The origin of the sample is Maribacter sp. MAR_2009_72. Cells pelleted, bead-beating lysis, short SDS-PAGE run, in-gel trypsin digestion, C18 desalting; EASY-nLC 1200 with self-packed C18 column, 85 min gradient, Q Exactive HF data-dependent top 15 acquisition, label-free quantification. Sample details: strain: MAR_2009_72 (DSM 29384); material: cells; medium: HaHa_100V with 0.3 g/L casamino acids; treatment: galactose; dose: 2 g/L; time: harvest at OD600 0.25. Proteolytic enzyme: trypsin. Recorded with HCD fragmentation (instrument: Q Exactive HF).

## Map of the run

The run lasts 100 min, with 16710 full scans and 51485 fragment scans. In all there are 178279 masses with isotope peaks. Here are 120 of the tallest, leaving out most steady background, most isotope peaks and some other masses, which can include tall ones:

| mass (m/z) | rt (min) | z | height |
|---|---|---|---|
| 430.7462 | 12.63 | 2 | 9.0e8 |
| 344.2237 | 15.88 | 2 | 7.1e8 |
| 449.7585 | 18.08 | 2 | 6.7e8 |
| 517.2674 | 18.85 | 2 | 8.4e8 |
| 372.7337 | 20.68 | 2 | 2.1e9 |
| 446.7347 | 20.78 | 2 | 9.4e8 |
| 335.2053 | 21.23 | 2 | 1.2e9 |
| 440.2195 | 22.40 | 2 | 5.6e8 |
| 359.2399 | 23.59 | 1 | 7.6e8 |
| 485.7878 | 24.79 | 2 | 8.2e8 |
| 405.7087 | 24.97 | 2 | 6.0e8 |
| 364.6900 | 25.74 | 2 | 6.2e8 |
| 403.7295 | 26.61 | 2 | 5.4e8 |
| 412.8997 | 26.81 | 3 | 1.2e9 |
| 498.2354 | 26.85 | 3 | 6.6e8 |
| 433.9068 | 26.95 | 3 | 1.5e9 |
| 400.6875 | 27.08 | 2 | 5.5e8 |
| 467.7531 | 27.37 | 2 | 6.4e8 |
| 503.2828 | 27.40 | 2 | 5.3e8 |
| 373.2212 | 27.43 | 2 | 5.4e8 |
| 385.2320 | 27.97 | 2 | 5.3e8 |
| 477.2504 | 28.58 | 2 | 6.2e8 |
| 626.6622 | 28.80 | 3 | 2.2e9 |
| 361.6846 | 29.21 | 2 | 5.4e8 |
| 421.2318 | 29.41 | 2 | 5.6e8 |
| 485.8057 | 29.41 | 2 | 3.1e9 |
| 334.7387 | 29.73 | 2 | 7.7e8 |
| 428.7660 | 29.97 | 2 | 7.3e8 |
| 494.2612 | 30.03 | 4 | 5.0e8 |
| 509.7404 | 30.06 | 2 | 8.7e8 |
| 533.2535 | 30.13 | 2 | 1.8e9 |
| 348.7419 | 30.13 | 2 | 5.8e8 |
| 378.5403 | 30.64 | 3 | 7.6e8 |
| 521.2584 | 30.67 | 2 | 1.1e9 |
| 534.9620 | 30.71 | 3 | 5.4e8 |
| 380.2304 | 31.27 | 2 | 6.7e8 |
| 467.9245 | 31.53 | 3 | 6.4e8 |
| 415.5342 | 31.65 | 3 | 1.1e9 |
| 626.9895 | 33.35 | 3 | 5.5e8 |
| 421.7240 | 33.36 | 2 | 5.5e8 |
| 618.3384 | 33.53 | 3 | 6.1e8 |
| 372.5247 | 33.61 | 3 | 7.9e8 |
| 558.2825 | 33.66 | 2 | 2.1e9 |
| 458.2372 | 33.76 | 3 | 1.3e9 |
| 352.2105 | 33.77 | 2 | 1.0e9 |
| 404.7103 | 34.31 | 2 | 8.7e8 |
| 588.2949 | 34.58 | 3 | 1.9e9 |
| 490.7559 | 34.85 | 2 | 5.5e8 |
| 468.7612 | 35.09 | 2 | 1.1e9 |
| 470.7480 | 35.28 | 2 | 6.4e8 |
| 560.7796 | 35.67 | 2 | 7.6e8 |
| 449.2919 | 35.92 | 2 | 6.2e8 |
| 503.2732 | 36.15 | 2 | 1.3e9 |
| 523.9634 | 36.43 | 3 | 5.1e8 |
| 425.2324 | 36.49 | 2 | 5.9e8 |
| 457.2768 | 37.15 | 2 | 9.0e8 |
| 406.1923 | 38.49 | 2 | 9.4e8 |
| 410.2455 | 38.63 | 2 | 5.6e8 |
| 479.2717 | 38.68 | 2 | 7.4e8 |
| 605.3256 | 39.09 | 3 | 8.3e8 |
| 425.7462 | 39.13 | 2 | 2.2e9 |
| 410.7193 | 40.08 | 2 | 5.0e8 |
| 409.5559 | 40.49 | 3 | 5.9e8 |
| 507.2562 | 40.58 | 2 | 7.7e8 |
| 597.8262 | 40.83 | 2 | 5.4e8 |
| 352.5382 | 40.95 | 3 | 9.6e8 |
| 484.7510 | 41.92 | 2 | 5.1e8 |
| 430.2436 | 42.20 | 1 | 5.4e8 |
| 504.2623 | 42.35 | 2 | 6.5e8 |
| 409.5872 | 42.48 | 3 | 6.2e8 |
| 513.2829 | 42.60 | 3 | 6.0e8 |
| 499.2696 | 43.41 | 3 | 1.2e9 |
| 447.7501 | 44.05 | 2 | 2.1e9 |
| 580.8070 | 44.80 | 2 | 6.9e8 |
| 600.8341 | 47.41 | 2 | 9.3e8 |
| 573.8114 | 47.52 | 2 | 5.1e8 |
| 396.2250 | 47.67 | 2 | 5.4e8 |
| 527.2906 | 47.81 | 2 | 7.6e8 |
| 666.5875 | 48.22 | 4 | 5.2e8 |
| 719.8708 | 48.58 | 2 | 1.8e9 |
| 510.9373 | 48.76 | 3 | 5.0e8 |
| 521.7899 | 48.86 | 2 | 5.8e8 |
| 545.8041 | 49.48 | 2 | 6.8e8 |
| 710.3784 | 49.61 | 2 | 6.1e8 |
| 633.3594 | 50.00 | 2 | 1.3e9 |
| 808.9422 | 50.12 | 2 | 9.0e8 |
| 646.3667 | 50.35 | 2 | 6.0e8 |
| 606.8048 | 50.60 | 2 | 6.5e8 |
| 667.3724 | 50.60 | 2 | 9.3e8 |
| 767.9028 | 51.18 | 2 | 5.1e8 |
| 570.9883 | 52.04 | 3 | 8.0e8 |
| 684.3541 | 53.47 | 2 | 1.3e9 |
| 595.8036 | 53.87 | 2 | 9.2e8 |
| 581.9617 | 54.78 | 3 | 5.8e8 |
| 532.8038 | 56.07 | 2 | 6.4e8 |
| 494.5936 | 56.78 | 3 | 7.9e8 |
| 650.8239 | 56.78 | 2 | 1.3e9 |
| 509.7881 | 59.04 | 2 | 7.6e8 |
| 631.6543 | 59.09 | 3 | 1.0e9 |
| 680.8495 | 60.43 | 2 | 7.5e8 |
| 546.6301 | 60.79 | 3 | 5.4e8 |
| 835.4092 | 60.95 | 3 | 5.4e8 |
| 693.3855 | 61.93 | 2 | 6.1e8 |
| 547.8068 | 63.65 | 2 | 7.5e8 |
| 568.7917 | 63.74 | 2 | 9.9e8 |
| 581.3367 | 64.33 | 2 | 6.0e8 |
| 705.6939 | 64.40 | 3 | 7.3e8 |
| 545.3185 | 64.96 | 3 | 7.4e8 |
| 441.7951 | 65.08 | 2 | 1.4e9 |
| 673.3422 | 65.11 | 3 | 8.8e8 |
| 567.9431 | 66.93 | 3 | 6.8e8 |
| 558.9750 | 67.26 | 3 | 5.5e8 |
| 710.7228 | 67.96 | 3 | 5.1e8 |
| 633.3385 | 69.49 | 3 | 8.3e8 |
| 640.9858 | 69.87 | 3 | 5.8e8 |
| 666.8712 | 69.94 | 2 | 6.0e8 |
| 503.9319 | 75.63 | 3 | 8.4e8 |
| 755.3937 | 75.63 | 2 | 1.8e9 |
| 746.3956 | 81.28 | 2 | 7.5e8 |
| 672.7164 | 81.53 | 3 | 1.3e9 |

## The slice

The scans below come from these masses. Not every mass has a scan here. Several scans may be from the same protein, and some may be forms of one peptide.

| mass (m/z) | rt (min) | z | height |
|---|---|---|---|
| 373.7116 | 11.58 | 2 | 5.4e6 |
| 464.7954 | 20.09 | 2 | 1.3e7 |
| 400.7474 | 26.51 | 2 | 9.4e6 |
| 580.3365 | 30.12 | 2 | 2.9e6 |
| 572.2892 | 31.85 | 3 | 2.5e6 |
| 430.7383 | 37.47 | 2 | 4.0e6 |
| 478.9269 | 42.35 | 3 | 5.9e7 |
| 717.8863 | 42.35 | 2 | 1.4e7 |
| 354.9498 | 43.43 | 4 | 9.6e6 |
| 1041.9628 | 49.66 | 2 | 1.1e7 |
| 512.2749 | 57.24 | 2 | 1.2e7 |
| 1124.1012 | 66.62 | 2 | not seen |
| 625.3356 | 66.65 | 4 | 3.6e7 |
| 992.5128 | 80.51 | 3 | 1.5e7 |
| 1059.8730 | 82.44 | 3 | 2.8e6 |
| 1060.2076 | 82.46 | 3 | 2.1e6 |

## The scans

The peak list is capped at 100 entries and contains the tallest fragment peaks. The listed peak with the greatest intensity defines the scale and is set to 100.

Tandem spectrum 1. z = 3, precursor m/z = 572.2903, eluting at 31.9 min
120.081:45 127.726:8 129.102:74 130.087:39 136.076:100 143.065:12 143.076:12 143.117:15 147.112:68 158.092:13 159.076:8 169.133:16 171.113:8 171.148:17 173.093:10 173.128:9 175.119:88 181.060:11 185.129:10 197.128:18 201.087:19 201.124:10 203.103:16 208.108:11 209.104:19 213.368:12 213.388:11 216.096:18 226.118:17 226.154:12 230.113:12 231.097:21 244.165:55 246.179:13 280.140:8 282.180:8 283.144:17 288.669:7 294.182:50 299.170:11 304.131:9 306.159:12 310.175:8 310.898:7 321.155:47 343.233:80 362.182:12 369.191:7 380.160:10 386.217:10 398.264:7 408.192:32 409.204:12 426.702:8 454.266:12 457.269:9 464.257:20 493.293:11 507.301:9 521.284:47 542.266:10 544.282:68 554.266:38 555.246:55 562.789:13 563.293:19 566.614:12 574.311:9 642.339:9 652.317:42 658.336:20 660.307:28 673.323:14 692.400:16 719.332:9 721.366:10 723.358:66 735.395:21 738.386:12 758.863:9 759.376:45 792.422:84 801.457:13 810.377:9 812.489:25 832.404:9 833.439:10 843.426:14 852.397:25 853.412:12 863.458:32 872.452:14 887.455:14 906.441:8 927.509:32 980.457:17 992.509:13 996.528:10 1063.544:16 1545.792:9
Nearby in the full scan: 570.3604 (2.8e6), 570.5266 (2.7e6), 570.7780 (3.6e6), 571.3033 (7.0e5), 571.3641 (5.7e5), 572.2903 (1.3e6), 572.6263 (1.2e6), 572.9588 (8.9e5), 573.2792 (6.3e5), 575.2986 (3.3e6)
Matched peaks: 129.102 (y1-H2O); 130.087 (y1-NH3); 136.076 (imm Y); 147.112 (y1); 209.104 (b2); 246.179 (y2); 280.140 (b3); 343.233 (y3); 362.182 (b7(2+)); 408.192 (b4); 426.702 (b8(2+)); 454.266 (y4-NH3); 521.284 (b5); 566.614 (precursor-NH3(3+)); 652.317 (b6); 723.358 (b7); 735.395 (y6); 792.422 (y7); 852.397 (b8); 863.458 (y8); 980.457 (b10); 992.509 (y9); 1063.544 (y10)
Sequence: AHAQLMAEAGYTQPVK
Probability: 99%

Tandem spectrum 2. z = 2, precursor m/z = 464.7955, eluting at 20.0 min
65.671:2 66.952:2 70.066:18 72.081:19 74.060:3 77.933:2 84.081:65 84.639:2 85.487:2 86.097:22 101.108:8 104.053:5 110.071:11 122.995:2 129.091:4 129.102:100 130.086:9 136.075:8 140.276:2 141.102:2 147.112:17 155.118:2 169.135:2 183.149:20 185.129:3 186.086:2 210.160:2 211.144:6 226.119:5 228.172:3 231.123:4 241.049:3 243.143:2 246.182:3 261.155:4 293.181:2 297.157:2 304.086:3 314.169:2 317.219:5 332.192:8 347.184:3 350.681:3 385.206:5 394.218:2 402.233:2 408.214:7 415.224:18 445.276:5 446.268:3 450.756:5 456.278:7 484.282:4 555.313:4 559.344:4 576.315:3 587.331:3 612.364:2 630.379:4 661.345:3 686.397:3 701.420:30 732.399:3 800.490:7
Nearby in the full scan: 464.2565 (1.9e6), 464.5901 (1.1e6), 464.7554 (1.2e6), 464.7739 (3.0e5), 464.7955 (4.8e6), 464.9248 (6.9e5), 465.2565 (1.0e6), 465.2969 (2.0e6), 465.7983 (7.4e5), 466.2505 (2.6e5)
Matched peaks: 72.081 (imm V); 84.081 (imm K-NH3); 86.097 (imm L/I); 101.108 (a1); 129.102 (y1-H2O); 130.086 (y1-NH3); 147.112 (y1); 210.160 (b2-H2O); 211.144 (b2-NH3); 228.172 (b2); 246.182 (y2); 314.169 (ALE internal); 317.219 (y3); 385.206 (AALE internal); 446.268 (y4); 456.278 (precursor-NH3(2+)); 559.344 (y5); 612.364 (b6); 630.379 (y6); 701.420 (y7); 800.490 (y8)
Sequence: KVAALEAVK
Probability: 99%
Source protein: Ribose-5-phosphate isomerase A (rpiA, A0ABY0U6R2, Maribacter dokdonensis)

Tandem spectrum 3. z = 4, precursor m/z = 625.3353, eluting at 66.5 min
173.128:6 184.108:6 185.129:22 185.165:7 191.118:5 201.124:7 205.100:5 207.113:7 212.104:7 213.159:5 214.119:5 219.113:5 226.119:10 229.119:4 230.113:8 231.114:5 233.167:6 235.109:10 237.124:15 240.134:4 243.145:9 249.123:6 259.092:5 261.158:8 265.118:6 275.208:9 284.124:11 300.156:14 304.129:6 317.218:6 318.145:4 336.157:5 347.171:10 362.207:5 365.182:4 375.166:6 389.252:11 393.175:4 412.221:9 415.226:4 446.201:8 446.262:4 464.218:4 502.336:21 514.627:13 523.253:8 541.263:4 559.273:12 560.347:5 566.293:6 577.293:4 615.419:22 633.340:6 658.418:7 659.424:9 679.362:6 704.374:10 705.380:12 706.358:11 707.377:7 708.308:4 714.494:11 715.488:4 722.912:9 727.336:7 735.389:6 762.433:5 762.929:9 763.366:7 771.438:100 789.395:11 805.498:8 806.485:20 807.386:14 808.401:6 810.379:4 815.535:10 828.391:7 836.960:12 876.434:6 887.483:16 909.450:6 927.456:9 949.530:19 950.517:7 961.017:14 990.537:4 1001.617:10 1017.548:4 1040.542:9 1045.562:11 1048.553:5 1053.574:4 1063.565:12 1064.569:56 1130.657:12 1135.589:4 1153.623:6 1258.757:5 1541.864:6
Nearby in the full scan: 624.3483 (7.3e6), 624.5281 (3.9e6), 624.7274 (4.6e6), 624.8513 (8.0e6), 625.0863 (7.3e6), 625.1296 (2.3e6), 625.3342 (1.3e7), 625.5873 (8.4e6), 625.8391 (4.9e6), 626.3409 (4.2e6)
Matched peaks: 212.104 (b3-H2O); 230.113 (b3); 275.208 (y2); 284.124 (PGE internal); 318.145 (TYA-H2O internal); 336.157 (TYA internal); 362.207 (LFT internal); 365.182 (a4); 375.166 (b4-H2O); 389.252 (y3); 393.175 (b4); 412.221 (PGEK internal); 446.201 (b5-H2O); 464.218 (b5); 502.336 (y4); 514.627 (y13(3+)); 541.263 (PGEKE internal); 577.293 (b6); 615.419 (y5); 706.358 (b7-H2O); 714.494 (y6); 722.912 (y12(2+)); 727.336 (PGEKEW internal); 762.433 (y13-H2O(2+)); 762.929 (y13-NH3(2+)); 771.438 (y13(2+)); 815.535 (y7); 836.960 (y14(2+)); 887.483 (y15(2+)); 961.017 (y16(2+)); 1001.617 (y8); 1130.657 (y9); 1258.757 (y10); 1541.864 (y13)
Sequence: AGTYALFTMPGEKEWTVILNKK with an M+1 precursor
Probability: 99%

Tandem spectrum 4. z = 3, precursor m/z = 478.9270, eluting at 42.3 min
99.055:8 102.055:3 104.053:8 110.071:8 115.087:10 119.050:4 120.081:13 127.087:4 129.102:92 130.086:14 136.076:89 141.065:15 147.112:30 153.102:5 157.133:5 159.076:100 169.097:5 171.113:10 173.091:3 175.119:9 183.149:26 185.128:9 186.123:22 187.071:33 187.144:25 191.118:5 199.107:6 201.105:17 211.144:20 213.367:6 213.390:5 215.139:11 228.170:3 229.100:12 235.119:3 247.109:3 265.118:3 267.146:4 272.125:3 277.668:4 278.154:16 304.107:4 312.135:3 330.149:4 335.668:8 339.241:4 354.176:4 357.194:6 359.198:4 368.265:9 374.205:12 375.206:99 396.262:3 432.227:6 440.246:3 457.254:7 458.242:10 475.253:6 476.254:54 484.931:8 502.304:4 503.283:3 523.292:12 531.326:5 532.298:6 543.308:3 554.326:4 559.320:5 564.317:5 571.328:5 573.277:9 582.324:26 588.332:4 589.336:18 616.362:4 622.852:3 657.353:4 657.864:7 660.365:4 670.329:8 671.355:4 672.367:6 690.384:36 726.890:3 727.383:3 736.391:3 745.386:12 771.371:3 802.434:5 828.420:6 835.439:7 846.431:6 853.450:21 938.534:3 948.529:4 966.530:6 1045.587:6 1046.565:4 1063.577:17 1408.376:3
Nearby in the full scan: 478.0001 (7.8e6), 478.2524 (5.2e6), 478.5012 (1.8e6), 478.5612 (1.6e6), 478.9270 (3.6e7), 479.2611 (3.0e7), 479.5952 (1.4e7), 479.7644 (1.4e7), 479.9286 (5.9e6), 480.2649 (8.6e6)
Matched peaks: 104.053 (imm M); 129.102 (y1-H2O); 130.086 (y1-NH3); 136.076 (imm Y); 147.112 (y1); 159.076 (a2); 171.113 (TP-CO internal); 183.149 (PL-CO internal); 186.123 (GK internal); 187.071 (b2); 187.144 (TI-CO internal); 199.107 (TP internal); 201.105 (PM-CO internal); 211.144 (PL internal); 215.139 (TI internal); 229.100 (PM internal); 247.109 (YT-H2O internal); 265.118 (YT internal); 278.154 (y2); 312.135 (TPM-H2O internal); 330.149 (TPM internal); 339.241 (KPL internal); 354.176 (b4-H2O); 357.194 (y3-H2O); 374.205 (PLY internal); 375.206 (y3); 396.262 (GKPL internal); 458.242 (y4-H2O); 475.253 (y8-NH3(2+)); 476.254 (y4); 502.304 (KPLY internal); 523.292 (y9-H2O(2+)); 532.298 (y9(2+)); 554.326 (a6); 564.317 (b6-H2O); 571.328 (y5-H2O); 582.324 (b6); 589.336 (y5); 672.367 (y6-H2O); 690.384 (y6); 727.383 (b7-H2O); 745.386 (b7); 828.420 (b8-H2O); 835.439 (y7-H2O); 846.431 (b8); 853.450 (y7); 948.529 (y8-H2O); 966.530 (y8); 1046.565 (y9-NH3); 1063.577 (y9)
Sequence: DAGKPLYTITPMK
Probability: 99%

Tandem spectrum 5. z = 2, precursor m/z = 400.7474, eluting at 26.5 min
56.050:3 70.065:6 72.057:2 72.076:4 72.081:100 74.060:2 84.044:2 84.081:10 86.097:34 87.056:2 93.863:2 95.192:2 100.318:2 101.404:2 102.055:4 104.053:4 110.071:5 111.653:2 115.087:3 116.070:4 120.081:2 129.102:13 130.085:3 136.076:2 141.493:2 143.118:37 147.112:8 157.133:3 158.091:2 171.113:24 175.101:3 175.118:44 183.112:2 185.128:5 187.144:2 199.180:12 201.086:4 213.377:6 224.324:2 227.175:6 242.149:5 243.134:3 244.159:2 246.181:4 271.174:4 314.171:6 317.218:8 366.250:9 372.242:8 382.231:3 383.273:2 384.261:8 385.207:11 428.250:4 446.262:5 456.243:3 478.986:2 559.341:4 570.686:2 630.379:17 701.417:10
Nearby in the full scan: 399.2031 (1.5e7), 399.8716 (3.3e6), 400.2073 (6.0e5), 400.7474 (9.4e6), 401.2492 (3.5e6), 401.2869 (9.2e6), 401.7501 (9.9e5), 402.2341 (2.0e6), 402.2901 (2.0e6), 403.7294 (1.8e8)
Compared with scan 2, this peptide measures about 128.10 Da lighter. Shared peaks include that scan's y1, y2, y3, y4, y5, y6 and y7.
Matched peaks: 72.081 (imm V); 84.044 (imm E-H2O); 84.081 (imm K-NH3); 86.097 (imm L/I); 102.055 (imm E); 129.102 (y1-H2O); 130.085 (y1-NH3); 143.118 (a2); 147.112 (y1); 157.133 (AL-CO internal); 171.113 (b2); 185.128 (AL internal); 201.086 (EA internal); 242.149 (b3); 243.134 (LE internal); 246.181 (y2); 271.174 (y5-H2O(2+)); 314.171 (ALE internal); 317.218 (y3); 385.207 (AALE internal); 428.250 (y4-H2O); 446.262 (y4); 559.341 (y5); 630.379 (y6); 701.417 (y7)
Sequence: VAALEAVK
Probability: 99%
Source protein: Ribose-5-phosphate isomerase A (rpiA, A0ABY0U6R2, Maribacter dokdonensis)

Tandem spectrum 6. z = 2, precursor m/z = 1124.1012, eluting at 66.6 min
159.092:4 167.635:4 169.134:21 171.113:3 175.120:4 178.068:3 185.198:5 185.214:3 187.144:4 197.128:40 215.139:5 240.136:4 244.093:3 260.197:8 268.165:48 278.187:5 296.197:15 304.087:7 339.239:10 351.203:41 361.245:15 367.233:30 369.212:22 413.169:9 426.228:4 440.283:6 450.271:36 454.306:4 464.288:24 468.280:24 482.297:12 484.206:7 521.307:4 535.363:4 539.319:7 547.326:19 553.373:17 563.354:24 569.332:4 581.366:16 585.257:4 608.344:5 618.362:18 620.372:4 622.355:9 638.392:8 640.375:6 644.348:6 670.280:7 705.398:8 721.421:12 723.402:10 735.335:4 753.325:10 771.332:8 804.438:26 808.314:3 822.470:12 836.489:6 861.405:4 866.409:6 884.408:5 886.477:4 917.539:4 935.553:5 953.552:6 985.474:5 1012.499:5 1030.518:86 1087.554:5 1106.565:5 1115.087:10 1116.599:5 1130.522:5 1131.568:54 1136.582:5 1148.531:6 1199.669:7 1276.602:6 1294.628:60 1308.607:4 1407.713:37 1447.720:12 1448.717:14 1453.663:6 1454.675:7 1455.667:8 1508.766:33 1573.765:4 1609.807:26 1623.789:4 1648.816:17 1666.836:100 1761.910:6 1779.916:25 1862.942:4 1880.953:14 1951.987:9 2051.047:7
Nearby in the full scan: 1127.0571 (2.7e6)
Matched peaks: 159.092 (imm W); 169.134 (a2); 171.113 (VA internal); 187.144 (TI-CO internal); 197.128 (b2); 215.139 (TI internal); 260.197 (y2); 268.165 (PVA internal); 278.187 (b3-H2O); 296.197 (b3); 339.239 (a4); 361.245 (y3); 367.233 (b4); 369.212 (PVAT internal); 413.169 (PEGE internal); 440.283 (a5); 450.271 (b5-H2O); 468.280 (b5); 482.297 (PVATI internal); 484.206 (PEGEA internal); 539.319 (PVATIG internal); 547.326 (y4); 553.373 (a6); 563.354 (b6-H2O); 581.366 (b6); 618.362 (y5); 620.372 (b7-H2O); 638.392 (b7); 670.280 (PEGEAW internal); 721.421 (b8-H2O); 822.470 (b9-H2O); 935.553 (b10-H2O); 953.552 (b10); 1012.499 (y9-H2O); 1030.518 (y9); 1115.087 (precursor-H2O(2+)); 1131.568 (y10); 1199.669 (b12-H2O); 1276.602 (y11-H2O); 1294.628 (y11); 1407.713 (y12); 1508.766 (y13); 1609.807 (y14); 1648.816 (y15-H2O); 1666.836 (y15); 1761.910 (y16-H2O); 1779.916 (y16); 1862.942 (y17-H2O); 1880.953 (y17); 1951.987 (y18); 2051.047 (y19)
Sequence: VPVATIGTTLYTPEGEAWTIK
Probability: 99%

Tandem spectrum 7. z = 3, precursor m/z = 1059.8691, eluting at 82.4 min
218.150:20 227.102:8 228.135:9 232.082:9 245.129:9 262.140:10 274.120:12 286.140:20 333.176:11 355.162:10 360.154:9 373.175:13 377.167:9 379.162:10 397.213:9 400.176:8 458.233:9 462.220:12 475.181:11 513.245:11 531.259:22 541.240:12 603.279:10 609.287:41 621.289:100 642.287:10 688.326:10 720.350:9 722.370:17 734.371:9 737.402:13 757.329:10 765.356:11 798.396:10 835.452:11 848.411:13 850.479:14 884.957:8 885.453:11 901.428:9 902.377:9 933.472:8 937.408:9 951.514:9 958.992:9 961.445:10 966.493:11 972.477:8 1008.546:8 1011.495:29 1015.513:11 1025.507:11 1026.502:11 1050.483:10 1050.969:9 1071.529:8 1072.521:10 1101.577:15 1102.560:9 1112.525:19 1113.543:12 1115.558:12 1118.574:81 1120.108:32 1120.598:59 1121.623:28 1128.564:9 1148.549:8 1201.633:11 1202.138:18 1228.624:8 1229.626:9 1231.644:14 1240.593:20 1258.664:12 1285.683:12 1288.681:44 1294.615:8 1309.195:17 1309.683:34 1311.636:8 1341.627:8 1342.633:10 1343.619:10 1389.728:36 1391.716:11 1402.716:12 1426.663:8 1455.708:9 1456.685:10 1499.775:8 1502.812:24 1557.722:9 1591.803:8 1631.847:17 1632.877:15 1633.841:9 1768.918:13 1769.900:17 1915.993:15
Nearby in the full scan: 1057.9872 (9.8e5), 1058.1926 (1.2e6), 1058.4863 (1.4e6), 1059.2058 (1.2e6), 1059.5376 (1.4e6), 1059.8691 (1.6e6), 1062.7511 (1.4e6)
Matched peaks: 218.150 (y2); 228.135 (GIG internal); 286.140 (b3); 333.176 (y3); 355.162 (b4-H2O); 373.175 (b4); 379.162 (TNY internal); 462.220 (y4); 541.240 (b5-H2O); 609.287 (y5); 642.287 (b6-H2O); 722.370 (y6); 737.402 (PLIFHE internal); 757.329 (b7-NH3); 835.452 (y7); 884.957 (y16(2+)); 885.453 (y16(2+) M+1); 937.408 (b8); 1118.574 (y10); 1120.108 (y20(2+)); 1201.633 (y21(2+)); 1202.138 (y21(2+) M+1); 1231.644 (y11); 1258.664 (y22(2+)); 1288.681 (y12); 1309.195 (y23(2+)); 1389.728 (y13); 1502.812 (y14); 1631.847 (y15); 1768.918 (y16); 1915.993 (y17)
Sequence: LGDSWTNYPLIFHELTGIGPELIFEDAK with an M+2 precursor
Probability: 90%
Not ruled out: LGDSWTN(deam)YPLIFHELTGIGPELIFEDAK with an M+1 precursor (10%)

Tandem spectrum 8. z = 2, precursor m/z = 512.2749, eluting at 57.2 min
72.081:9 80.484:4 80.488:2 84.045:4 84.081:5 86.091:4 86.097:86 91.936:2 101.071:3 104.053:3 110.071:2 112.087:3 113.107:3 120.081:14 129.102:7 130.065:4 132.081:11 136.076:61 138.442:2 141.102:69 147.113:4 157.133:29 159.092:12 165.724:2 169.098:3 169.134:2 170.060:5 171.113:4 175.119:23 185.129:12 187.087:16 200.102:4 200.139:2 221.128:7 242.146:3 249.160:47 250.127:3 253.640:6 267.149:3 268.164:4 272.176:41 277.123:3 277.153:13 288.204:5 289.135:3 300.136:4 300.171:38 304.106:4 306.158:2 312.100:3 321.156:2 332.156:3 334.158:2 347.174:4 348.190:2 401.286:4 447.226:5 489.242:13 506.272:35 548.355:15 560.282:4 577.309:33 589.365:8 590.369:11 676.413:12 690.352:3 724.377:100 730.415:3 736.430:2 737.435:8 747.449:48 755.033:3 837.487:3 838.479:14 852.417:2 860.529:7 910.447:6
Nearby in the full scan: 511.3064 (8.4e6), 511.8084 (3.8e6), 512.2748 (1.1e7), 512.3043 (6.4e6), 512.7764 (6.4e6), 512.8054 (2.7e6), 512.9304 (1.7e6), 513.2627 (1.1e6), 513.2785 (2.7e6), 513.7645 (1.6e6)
Matched peaks: 86.097 (imm L/I); 112.087 (imm R-NH3); 120.081 (imm F); 136.076 (imm Y); 141.102 (AP-CO internal); 159.092 (imm W); 169.098 (AP internal); 175.119 (y1); 253.640 (y4(2+)); 272.176 (a2); 300.171 (b2); 306.158 (WF-CO internal); 321.156 (y2-NH3); 334.158 (WF internal); 489.242 (y4-NH3); 506.272 (y4); 560.282 (y5-NH3); 577.309 (y5); 724.377 (y6)
Sequence: LWFAPAYR
Probability: 85%
Another precursor seems to contribute: AITFSTLLR, charge 2, m/z 511.31; its peaks: 185.129 (b2); 288.204 (y2); 401.286 (y3); 589.365 (y5); 736.430 (y6); 837.487 (y7)

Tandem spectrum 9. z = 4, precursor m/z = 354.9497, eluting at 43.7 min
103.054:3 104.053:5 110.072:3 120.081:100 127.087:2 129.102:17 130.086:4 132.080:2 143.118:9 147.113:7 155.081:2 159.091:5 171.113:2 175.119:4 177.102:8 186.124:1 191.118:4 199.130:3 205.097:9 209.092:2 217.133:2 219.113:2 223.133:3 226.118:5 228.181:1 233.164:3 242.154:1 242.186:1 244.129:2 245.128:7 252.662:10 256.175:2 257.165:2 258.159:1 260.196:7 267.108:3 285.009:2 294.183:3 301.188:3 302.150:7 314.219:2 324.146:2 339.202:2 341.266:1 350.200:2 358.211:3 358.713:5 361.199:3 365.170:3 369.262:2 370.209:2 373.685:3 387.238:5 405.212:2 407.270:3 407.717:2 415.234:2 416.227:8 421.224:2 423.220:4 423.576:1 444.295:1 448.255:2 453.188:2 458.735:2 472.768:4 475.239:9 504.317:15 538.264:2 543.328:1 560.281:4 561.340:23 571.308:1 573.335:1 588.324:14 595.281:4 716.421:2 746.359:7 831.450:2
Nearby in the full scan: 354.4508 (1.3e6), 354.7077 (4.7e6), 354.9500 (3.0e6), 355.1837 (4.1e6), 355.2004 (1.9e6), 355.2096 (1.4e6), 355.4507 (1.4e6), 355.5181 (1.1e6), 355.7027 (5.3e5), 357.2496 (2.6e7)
Matched peaks: 104.053 (imm M); 159.091 (imm W); 175.119 (y1); 350.200 (y5-NH3(2+)); 358.713 (y5(2+)); 361.199 (y2); 407.717 (y6-NH3(2+)); 415.234 (b7(2+)); 416.227 (y6(2+)); 472.768 (y7(2+)); 475.239 (y3); 588.324 (y4); 716.421 (y5); 831.450 (y6)
Sequence: MKNVLDKLNWR
Probability: 99%

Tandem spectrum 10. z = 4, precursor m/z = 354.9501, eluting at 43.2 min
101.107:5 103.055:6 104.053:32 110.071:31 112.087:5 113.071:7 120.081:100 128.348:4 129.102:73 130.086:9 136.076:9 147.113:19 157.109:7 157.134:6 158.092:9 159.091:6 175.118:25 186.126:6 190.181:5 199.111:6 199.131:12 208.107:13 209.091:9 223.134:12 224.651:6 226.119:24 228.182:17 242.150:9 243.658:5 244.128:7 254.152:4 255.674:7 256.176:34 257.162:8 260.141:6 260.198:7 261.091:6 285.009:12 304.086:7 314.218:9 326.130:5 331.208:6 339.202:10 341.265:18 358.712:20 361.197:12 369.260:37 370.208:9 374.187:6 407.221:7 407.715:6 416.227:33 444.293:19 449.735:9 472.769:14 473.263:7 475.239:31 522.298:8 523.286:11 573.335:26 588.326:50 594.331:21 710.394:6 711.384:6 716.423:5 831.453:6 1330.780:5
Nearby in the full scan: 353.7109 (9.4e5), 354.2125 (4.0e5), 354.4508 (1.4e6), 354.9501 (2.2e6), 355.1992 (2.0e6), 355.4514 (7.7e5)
The same precursor as scan 9. The peaks in common include that scan's y2, y3, y4, y5, y5(2+), y6, y6(2+) and y7(2+).
Matched peaks: 101.107 (imm K); 104.053 (imm M); 112.087 (imm R-NH3); 157.109 (y1-H2O); 158.092 (y1-NH3); 159.091 (imm W); 175.118 (y1); 260.141 (b2); 358.712 (y5(2+)); 361.197 (y2); 374.187 (b3); 407.221 (y6-H2O(2+)); 407.715 (y6-NH3(2+)); 416.227 (y6(2+)); 472.769 (y7(2+)); 475.239 (y3); 522.298 (y8(2+)); 588.326 (y4); 716.423 (y5); 831.453 (y6)
Sequence: MKNVLDKLNWR
Probability: 99%
Another precursor seems to contribute: RVLFGMHELGVR, charge 4, m/z 354.20; its peaks: 256.176 (b2); 331.208 (y3); 369.260 (b3); 444.293 (y4); 573.335 (y5); 710.394 (y6)

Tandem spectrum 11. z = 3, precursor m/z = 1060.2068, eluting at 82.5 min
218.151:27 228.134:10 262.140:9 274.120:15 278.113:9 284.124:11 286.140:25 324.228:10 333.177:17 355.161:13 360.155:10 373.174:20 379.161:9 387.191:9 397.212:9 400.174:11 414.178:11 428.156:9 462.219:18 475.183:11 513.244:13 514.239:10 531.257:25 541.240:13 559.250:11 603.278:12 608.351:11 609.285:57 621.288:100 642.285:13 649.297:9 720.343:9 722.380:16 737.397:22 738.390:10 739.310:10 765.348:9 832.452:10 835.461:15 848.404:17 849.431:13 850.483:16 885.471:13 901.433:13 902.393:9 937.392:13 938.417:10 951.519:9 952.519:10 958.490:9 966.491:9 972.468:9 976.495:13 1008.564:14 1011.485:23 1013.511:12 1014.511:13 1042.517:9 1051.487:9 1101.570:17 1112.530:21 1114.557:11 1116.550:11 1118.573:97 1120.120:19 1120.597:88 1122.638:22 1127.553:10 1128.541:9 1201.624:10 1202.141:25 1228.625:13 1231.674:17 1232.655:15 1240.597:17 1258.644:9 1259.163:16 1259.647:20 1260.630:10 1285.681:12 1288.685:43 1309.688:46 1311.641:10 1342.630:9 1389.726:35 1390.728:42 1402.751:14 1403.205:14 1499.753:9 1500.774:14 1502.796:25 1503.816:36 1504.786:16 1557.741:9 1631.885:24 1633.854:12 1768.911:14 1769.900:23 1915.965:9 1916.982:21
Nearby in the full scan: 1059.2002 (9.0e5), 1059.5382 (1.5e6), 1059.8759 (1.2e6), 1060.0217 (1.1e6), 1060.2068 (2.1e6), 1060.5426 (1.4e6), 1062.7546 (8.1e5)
Matched peaks: 218.151 (y2); 228.134 (GIG internal); 284.124 (GPE internal); 286.140 (b3); 324.228 (PLI internal); 333.177 (y3); 355.161 (b4-H2O); 373.174 (b4); 379.161 (TNY internal); 397.212 (IGPE internal); 414.178 (FHE internal); 462.219 (y4); 531.257 (a5); 541.240 (b5-H2O); 559.250 (b5); 609.285 (y5); 642.285 (b6-H2O); 722.380 (y6); 737.397 (PLIFHE internal); 835.461 (y7); 937.392 (b8); 958.490 (y17(2+)); 1118.573 (y10); 1120.120 (y20(2+)); 1201.624 (y21(2+)); 1231.674 (y11); 1258.644 (y22(2+)); 1260.630 (b11); 1288.685 (y12); 1389.726 (y13); 1390.728 (y13 M+1); 1502.796 (y14); 1631.885 (y15); 1768.911 (y16); 1769.900 (y16 M+1); 1915.965 (y17); 1916.982 (y17 M+1)
Sequence: LGDSWTNYPLIFHELTGIGPELIFEDAK with an M+3 precursor
Probability: 95%

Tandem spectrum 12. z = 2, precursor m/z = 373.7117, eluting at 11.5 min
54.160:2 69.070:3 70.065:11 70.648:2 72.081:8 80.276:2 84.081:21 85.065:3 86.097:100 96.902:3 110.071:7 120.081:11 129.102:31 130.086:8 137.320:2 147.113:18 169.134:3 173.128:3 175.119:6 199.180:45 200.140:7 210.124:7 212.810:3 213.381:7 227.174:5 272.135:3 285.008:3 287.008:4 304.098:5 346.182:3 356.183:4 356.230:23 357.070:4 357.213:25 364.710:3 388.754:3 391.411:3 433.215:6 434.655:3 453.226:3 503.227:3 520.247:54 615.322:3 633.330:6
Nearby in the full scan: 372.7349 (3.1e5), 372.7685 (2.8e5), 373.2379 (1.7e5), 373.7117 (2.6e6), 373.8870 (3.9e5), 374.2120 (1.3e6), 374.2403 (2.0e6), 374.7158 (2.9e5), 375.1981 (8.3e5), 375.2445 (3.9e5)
Matched peaks: 86.097 (imm L/I); 175.119 (y1); 199.180 (a2); 227.174 (b2); 272.135 (y2-NH3); 346.182 (y3); 433.215 (y4); 520.247 (y5); 615.322 (y6-H2O); 633.330 (y6)
Sequence: ILSSGNR
Probability: 98%
Source protein: T4 RNA ligase 1-like N-terminal domain-containing protein (SAMN05192545_2248, A0ABY0ULQ0, Maribacter dokdonensis)

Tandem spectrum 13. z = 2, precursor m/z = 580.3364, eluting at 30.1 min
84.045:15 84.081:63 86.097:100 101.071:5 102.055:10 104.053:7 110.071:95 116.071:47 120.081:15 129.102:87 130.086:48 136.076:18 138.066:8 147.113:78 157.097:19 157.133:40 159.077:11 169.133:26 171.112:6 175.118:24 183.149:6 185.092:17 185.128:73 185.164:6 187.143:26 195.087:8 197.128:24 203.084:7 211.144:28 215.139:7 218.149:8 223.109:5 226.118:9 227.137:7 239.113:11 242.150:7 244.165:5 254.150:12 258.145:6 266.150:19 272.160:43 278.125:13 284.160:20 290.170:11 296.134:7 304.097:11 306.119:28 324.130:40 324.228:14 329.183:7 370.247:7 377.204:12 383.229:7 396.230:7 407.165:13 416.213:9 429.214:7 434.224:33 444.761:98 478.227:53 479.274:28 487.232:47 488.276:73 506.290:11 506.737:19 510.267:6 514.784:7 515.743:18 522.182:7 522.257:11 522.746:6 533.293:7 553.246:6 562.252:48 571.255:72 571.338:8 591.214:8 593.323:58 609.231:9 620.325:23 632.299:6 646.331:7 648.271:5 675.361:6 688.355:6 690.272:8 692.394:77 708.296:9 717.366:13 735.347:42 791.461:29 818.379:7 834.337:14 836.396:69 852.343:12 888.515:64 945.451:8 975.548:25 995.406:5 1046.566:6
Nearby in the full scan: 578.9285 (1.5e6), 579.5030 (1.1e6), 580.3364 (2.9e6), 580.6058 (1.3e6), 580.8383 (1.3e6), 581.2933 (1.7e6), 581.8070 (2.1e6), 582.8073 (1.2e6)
Matched peaks: 84.081 (imm K-NH3); 86.097 (imm L/I); 129.102 (y1-H2O); 130.086 (y1-NH3); 147.113 (y1); 157.133 (a2); 185.128 (b2); 244.165 (a3); 254.150 (b3-H2O); 266.150 (SPV-H2O internal); 272.160 (b3); 284.160 (SPV internal); 383.229 (SPVV internal); 396.230 (y8(2+)); 444.761 (y9(2+)); 479.274 (y10-H2O(2+)); 488.276 (y10(2+)); 506.290 (y5); 514.784 (y11-H2O(2+)); 571.338 (precursor-H2O(2+)); 593.323 (y6); 675.361 (y7-NH3); 692.394 (y7); 791.461 (y8); 888.515 (y9); 975.548 (y10)
Sequence: LASPVVSGSSKK
Probability: 99%

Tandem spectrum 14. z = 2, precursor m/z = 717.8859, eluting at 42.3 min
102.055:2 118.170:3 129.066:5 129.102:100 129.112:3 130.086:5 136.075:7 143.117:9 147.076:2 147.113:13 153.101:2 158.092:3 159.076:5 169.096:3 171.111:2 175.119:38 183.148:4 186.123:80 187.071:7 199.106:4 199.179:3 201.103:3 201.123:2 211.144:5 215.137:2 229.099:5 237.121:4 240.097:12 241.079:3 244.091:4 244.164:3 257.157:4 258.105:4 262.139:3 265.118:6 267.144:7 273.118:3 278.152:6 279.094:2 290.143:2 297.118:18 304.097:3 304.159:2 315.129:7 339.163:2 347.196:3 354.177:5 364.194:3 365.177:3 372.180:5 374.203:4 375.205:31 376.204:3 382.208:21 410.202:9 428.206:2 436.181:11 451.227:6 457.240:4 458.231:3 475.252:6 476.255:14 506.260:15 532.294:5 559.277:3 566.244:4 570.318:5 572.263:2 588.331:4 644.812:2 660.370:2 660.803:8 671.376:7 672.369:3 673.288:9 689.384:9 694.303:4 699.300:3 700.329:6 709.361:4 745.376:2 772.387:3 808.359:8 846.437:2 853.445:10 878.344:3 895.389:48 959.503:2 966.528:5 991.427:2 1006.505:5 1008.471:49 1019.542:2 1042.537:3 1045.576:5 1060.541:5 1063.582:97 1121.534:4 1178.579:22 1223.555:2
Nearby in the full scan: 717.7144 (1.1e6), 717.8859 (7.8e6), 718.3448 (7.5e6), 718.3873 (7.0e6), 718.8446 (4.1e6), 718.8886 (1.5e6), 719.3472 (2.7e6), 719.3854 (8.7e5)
Same neutral mass as scan 4, in a different charge state and at about the same time. The peaks in common include that scan's y1, y2, y3, y4, y7, y8, y9 and y9(2+).
Matched peaks: 129.102 (y1-H2O); 130.086 (y1-NH3); 136.075 (imm Y); 147.113 (y1); 159.076 (a2); 187.071 (b2); 244.091 (b3); 257.157 (AGK internal); 278.152 (y2); 354.177 (b4-H2O); 364.194 (b7-H2O(2+)); 374.203 (PLY internal); 375.205 (y3); 451.227 (b5-H2O); 475.252 (y8-NH3(2+)); 476.255 (y4); 532.294 (y9(2+)); 660.370 (y12(2+)); 672.369 (y6-H2O); 689.384 (PLYTIT internal); 846.437 (b8); 853.445 (y7); 966.528 (y8); 1045.576 (y9-H2O); 1063.582 (y9)
Sequence: DAGKPLYTITPMK
Probability: 99%
Another precursor seems to contribute: EQGIISNQDFER, charge 2, m/z 718.34; its peaks: 175.119 (y1); 258.105 (b2); 304.159 (y2); 315.129 (b3); 808.359 (y6); 895.389 (y7); 1008.471 (y8); 1178.579 (y10)

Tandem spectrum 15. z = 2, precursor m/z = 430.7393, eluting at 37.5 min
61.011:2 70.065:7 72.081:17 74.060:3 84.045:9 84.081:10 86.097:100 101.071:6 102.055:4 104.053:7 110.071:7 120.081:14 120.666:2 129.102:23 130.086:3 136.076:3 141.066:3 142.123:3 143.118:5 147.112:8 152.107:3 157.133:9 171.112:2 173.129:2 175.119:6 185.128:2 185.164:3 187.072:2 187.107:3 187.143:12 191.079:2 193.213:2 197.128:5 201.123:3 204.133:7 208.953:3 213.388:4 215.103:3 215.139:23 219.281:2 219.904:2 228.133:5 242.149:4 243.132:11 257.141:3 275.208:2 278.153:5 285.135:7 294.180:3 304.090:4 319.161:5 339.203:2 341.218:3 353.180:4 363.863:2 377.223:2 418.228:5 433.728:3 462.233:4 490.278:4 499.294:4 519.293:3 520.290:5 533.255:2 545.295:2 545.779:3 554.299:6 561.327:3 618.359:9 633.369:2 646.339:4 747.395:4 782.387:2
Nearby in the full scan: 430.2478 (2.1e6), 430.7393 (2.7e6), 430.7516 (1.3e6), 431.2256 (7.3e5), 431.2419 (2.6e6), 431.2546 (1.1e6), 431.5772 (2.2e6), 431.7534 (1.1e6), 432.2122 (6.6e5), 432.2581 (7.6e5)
Matched peaks: 72.081 (imm V); 74.060 (imm T); 84.081 (imm K-NH3); 86.097 (imm L/I); 129.102 (y1-H2O); 130.086 (y1-NH3); 147.112 (y1); 187.107 (y2-NH3); 187.143 (a2); 197.128 (b2-H2O); 204.133 (y2); 215.103 (DV internal); 215.139 (b2); 319.161 (y3); 418.228 (y4); 533.255 (y5); 646.339 (y6)
Sequence: LTLDVN(deam)GK
Probability: 99%

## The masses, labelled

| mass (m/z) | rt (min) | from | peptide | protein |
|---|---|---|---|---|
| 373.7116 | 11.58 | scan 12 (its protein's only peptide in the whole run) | ILSSGNR | T4 RNA ligase 1-like N-terminal domain-containing protein (A0ABY0ULQ0) (rests on one peptide) |
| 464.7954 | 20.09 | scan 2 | KVAALEAVK | rpiA |
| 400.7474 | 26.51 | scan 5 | VAALEAVK | rpiA |
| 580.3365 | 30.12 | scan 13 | LASPVVSGSSKK | - |
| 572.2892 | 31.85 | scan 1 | AHAQLMAEAGYTQPVK | - |
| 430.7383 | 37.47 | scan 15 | LTLDVN(deam)GK | - |
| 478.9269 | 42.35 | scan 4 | DAGKPLYTITPMK | - |
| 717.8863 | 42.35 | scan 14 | DAGKPLYTITPMK | - |
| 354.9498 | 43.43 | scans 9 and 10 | MKNVLDKLNWR | - |
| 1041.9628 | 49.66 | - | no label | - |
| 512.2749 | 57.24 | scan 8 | LWFAPAYR | - |
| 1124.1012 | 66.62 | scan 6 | VPVATIGTTLYTPEGEAWTIK | - |
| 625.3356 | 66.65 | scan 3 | AGTYALFTMPGEKEWTVILNKK with an M+1 precursor | - |
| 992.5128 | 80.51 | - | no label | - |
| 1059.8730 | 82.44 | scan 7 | LGDSWTNYPLIFHELTGIGPELIFEDAK with an M+2 precursor | - |
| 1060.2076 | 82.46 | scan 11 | LGDSWTNYPLIFHELTGIGPELIFEDAK with an M+3 precursor | - |

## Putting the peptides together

- Scans 2 and 5: 2 peptides of Ribose-5-phosphate isomerase A (rpiA, A0ABY0U6R2, Maribacter dokdonensis). These scans cover residues 8-16 of its 225 residues.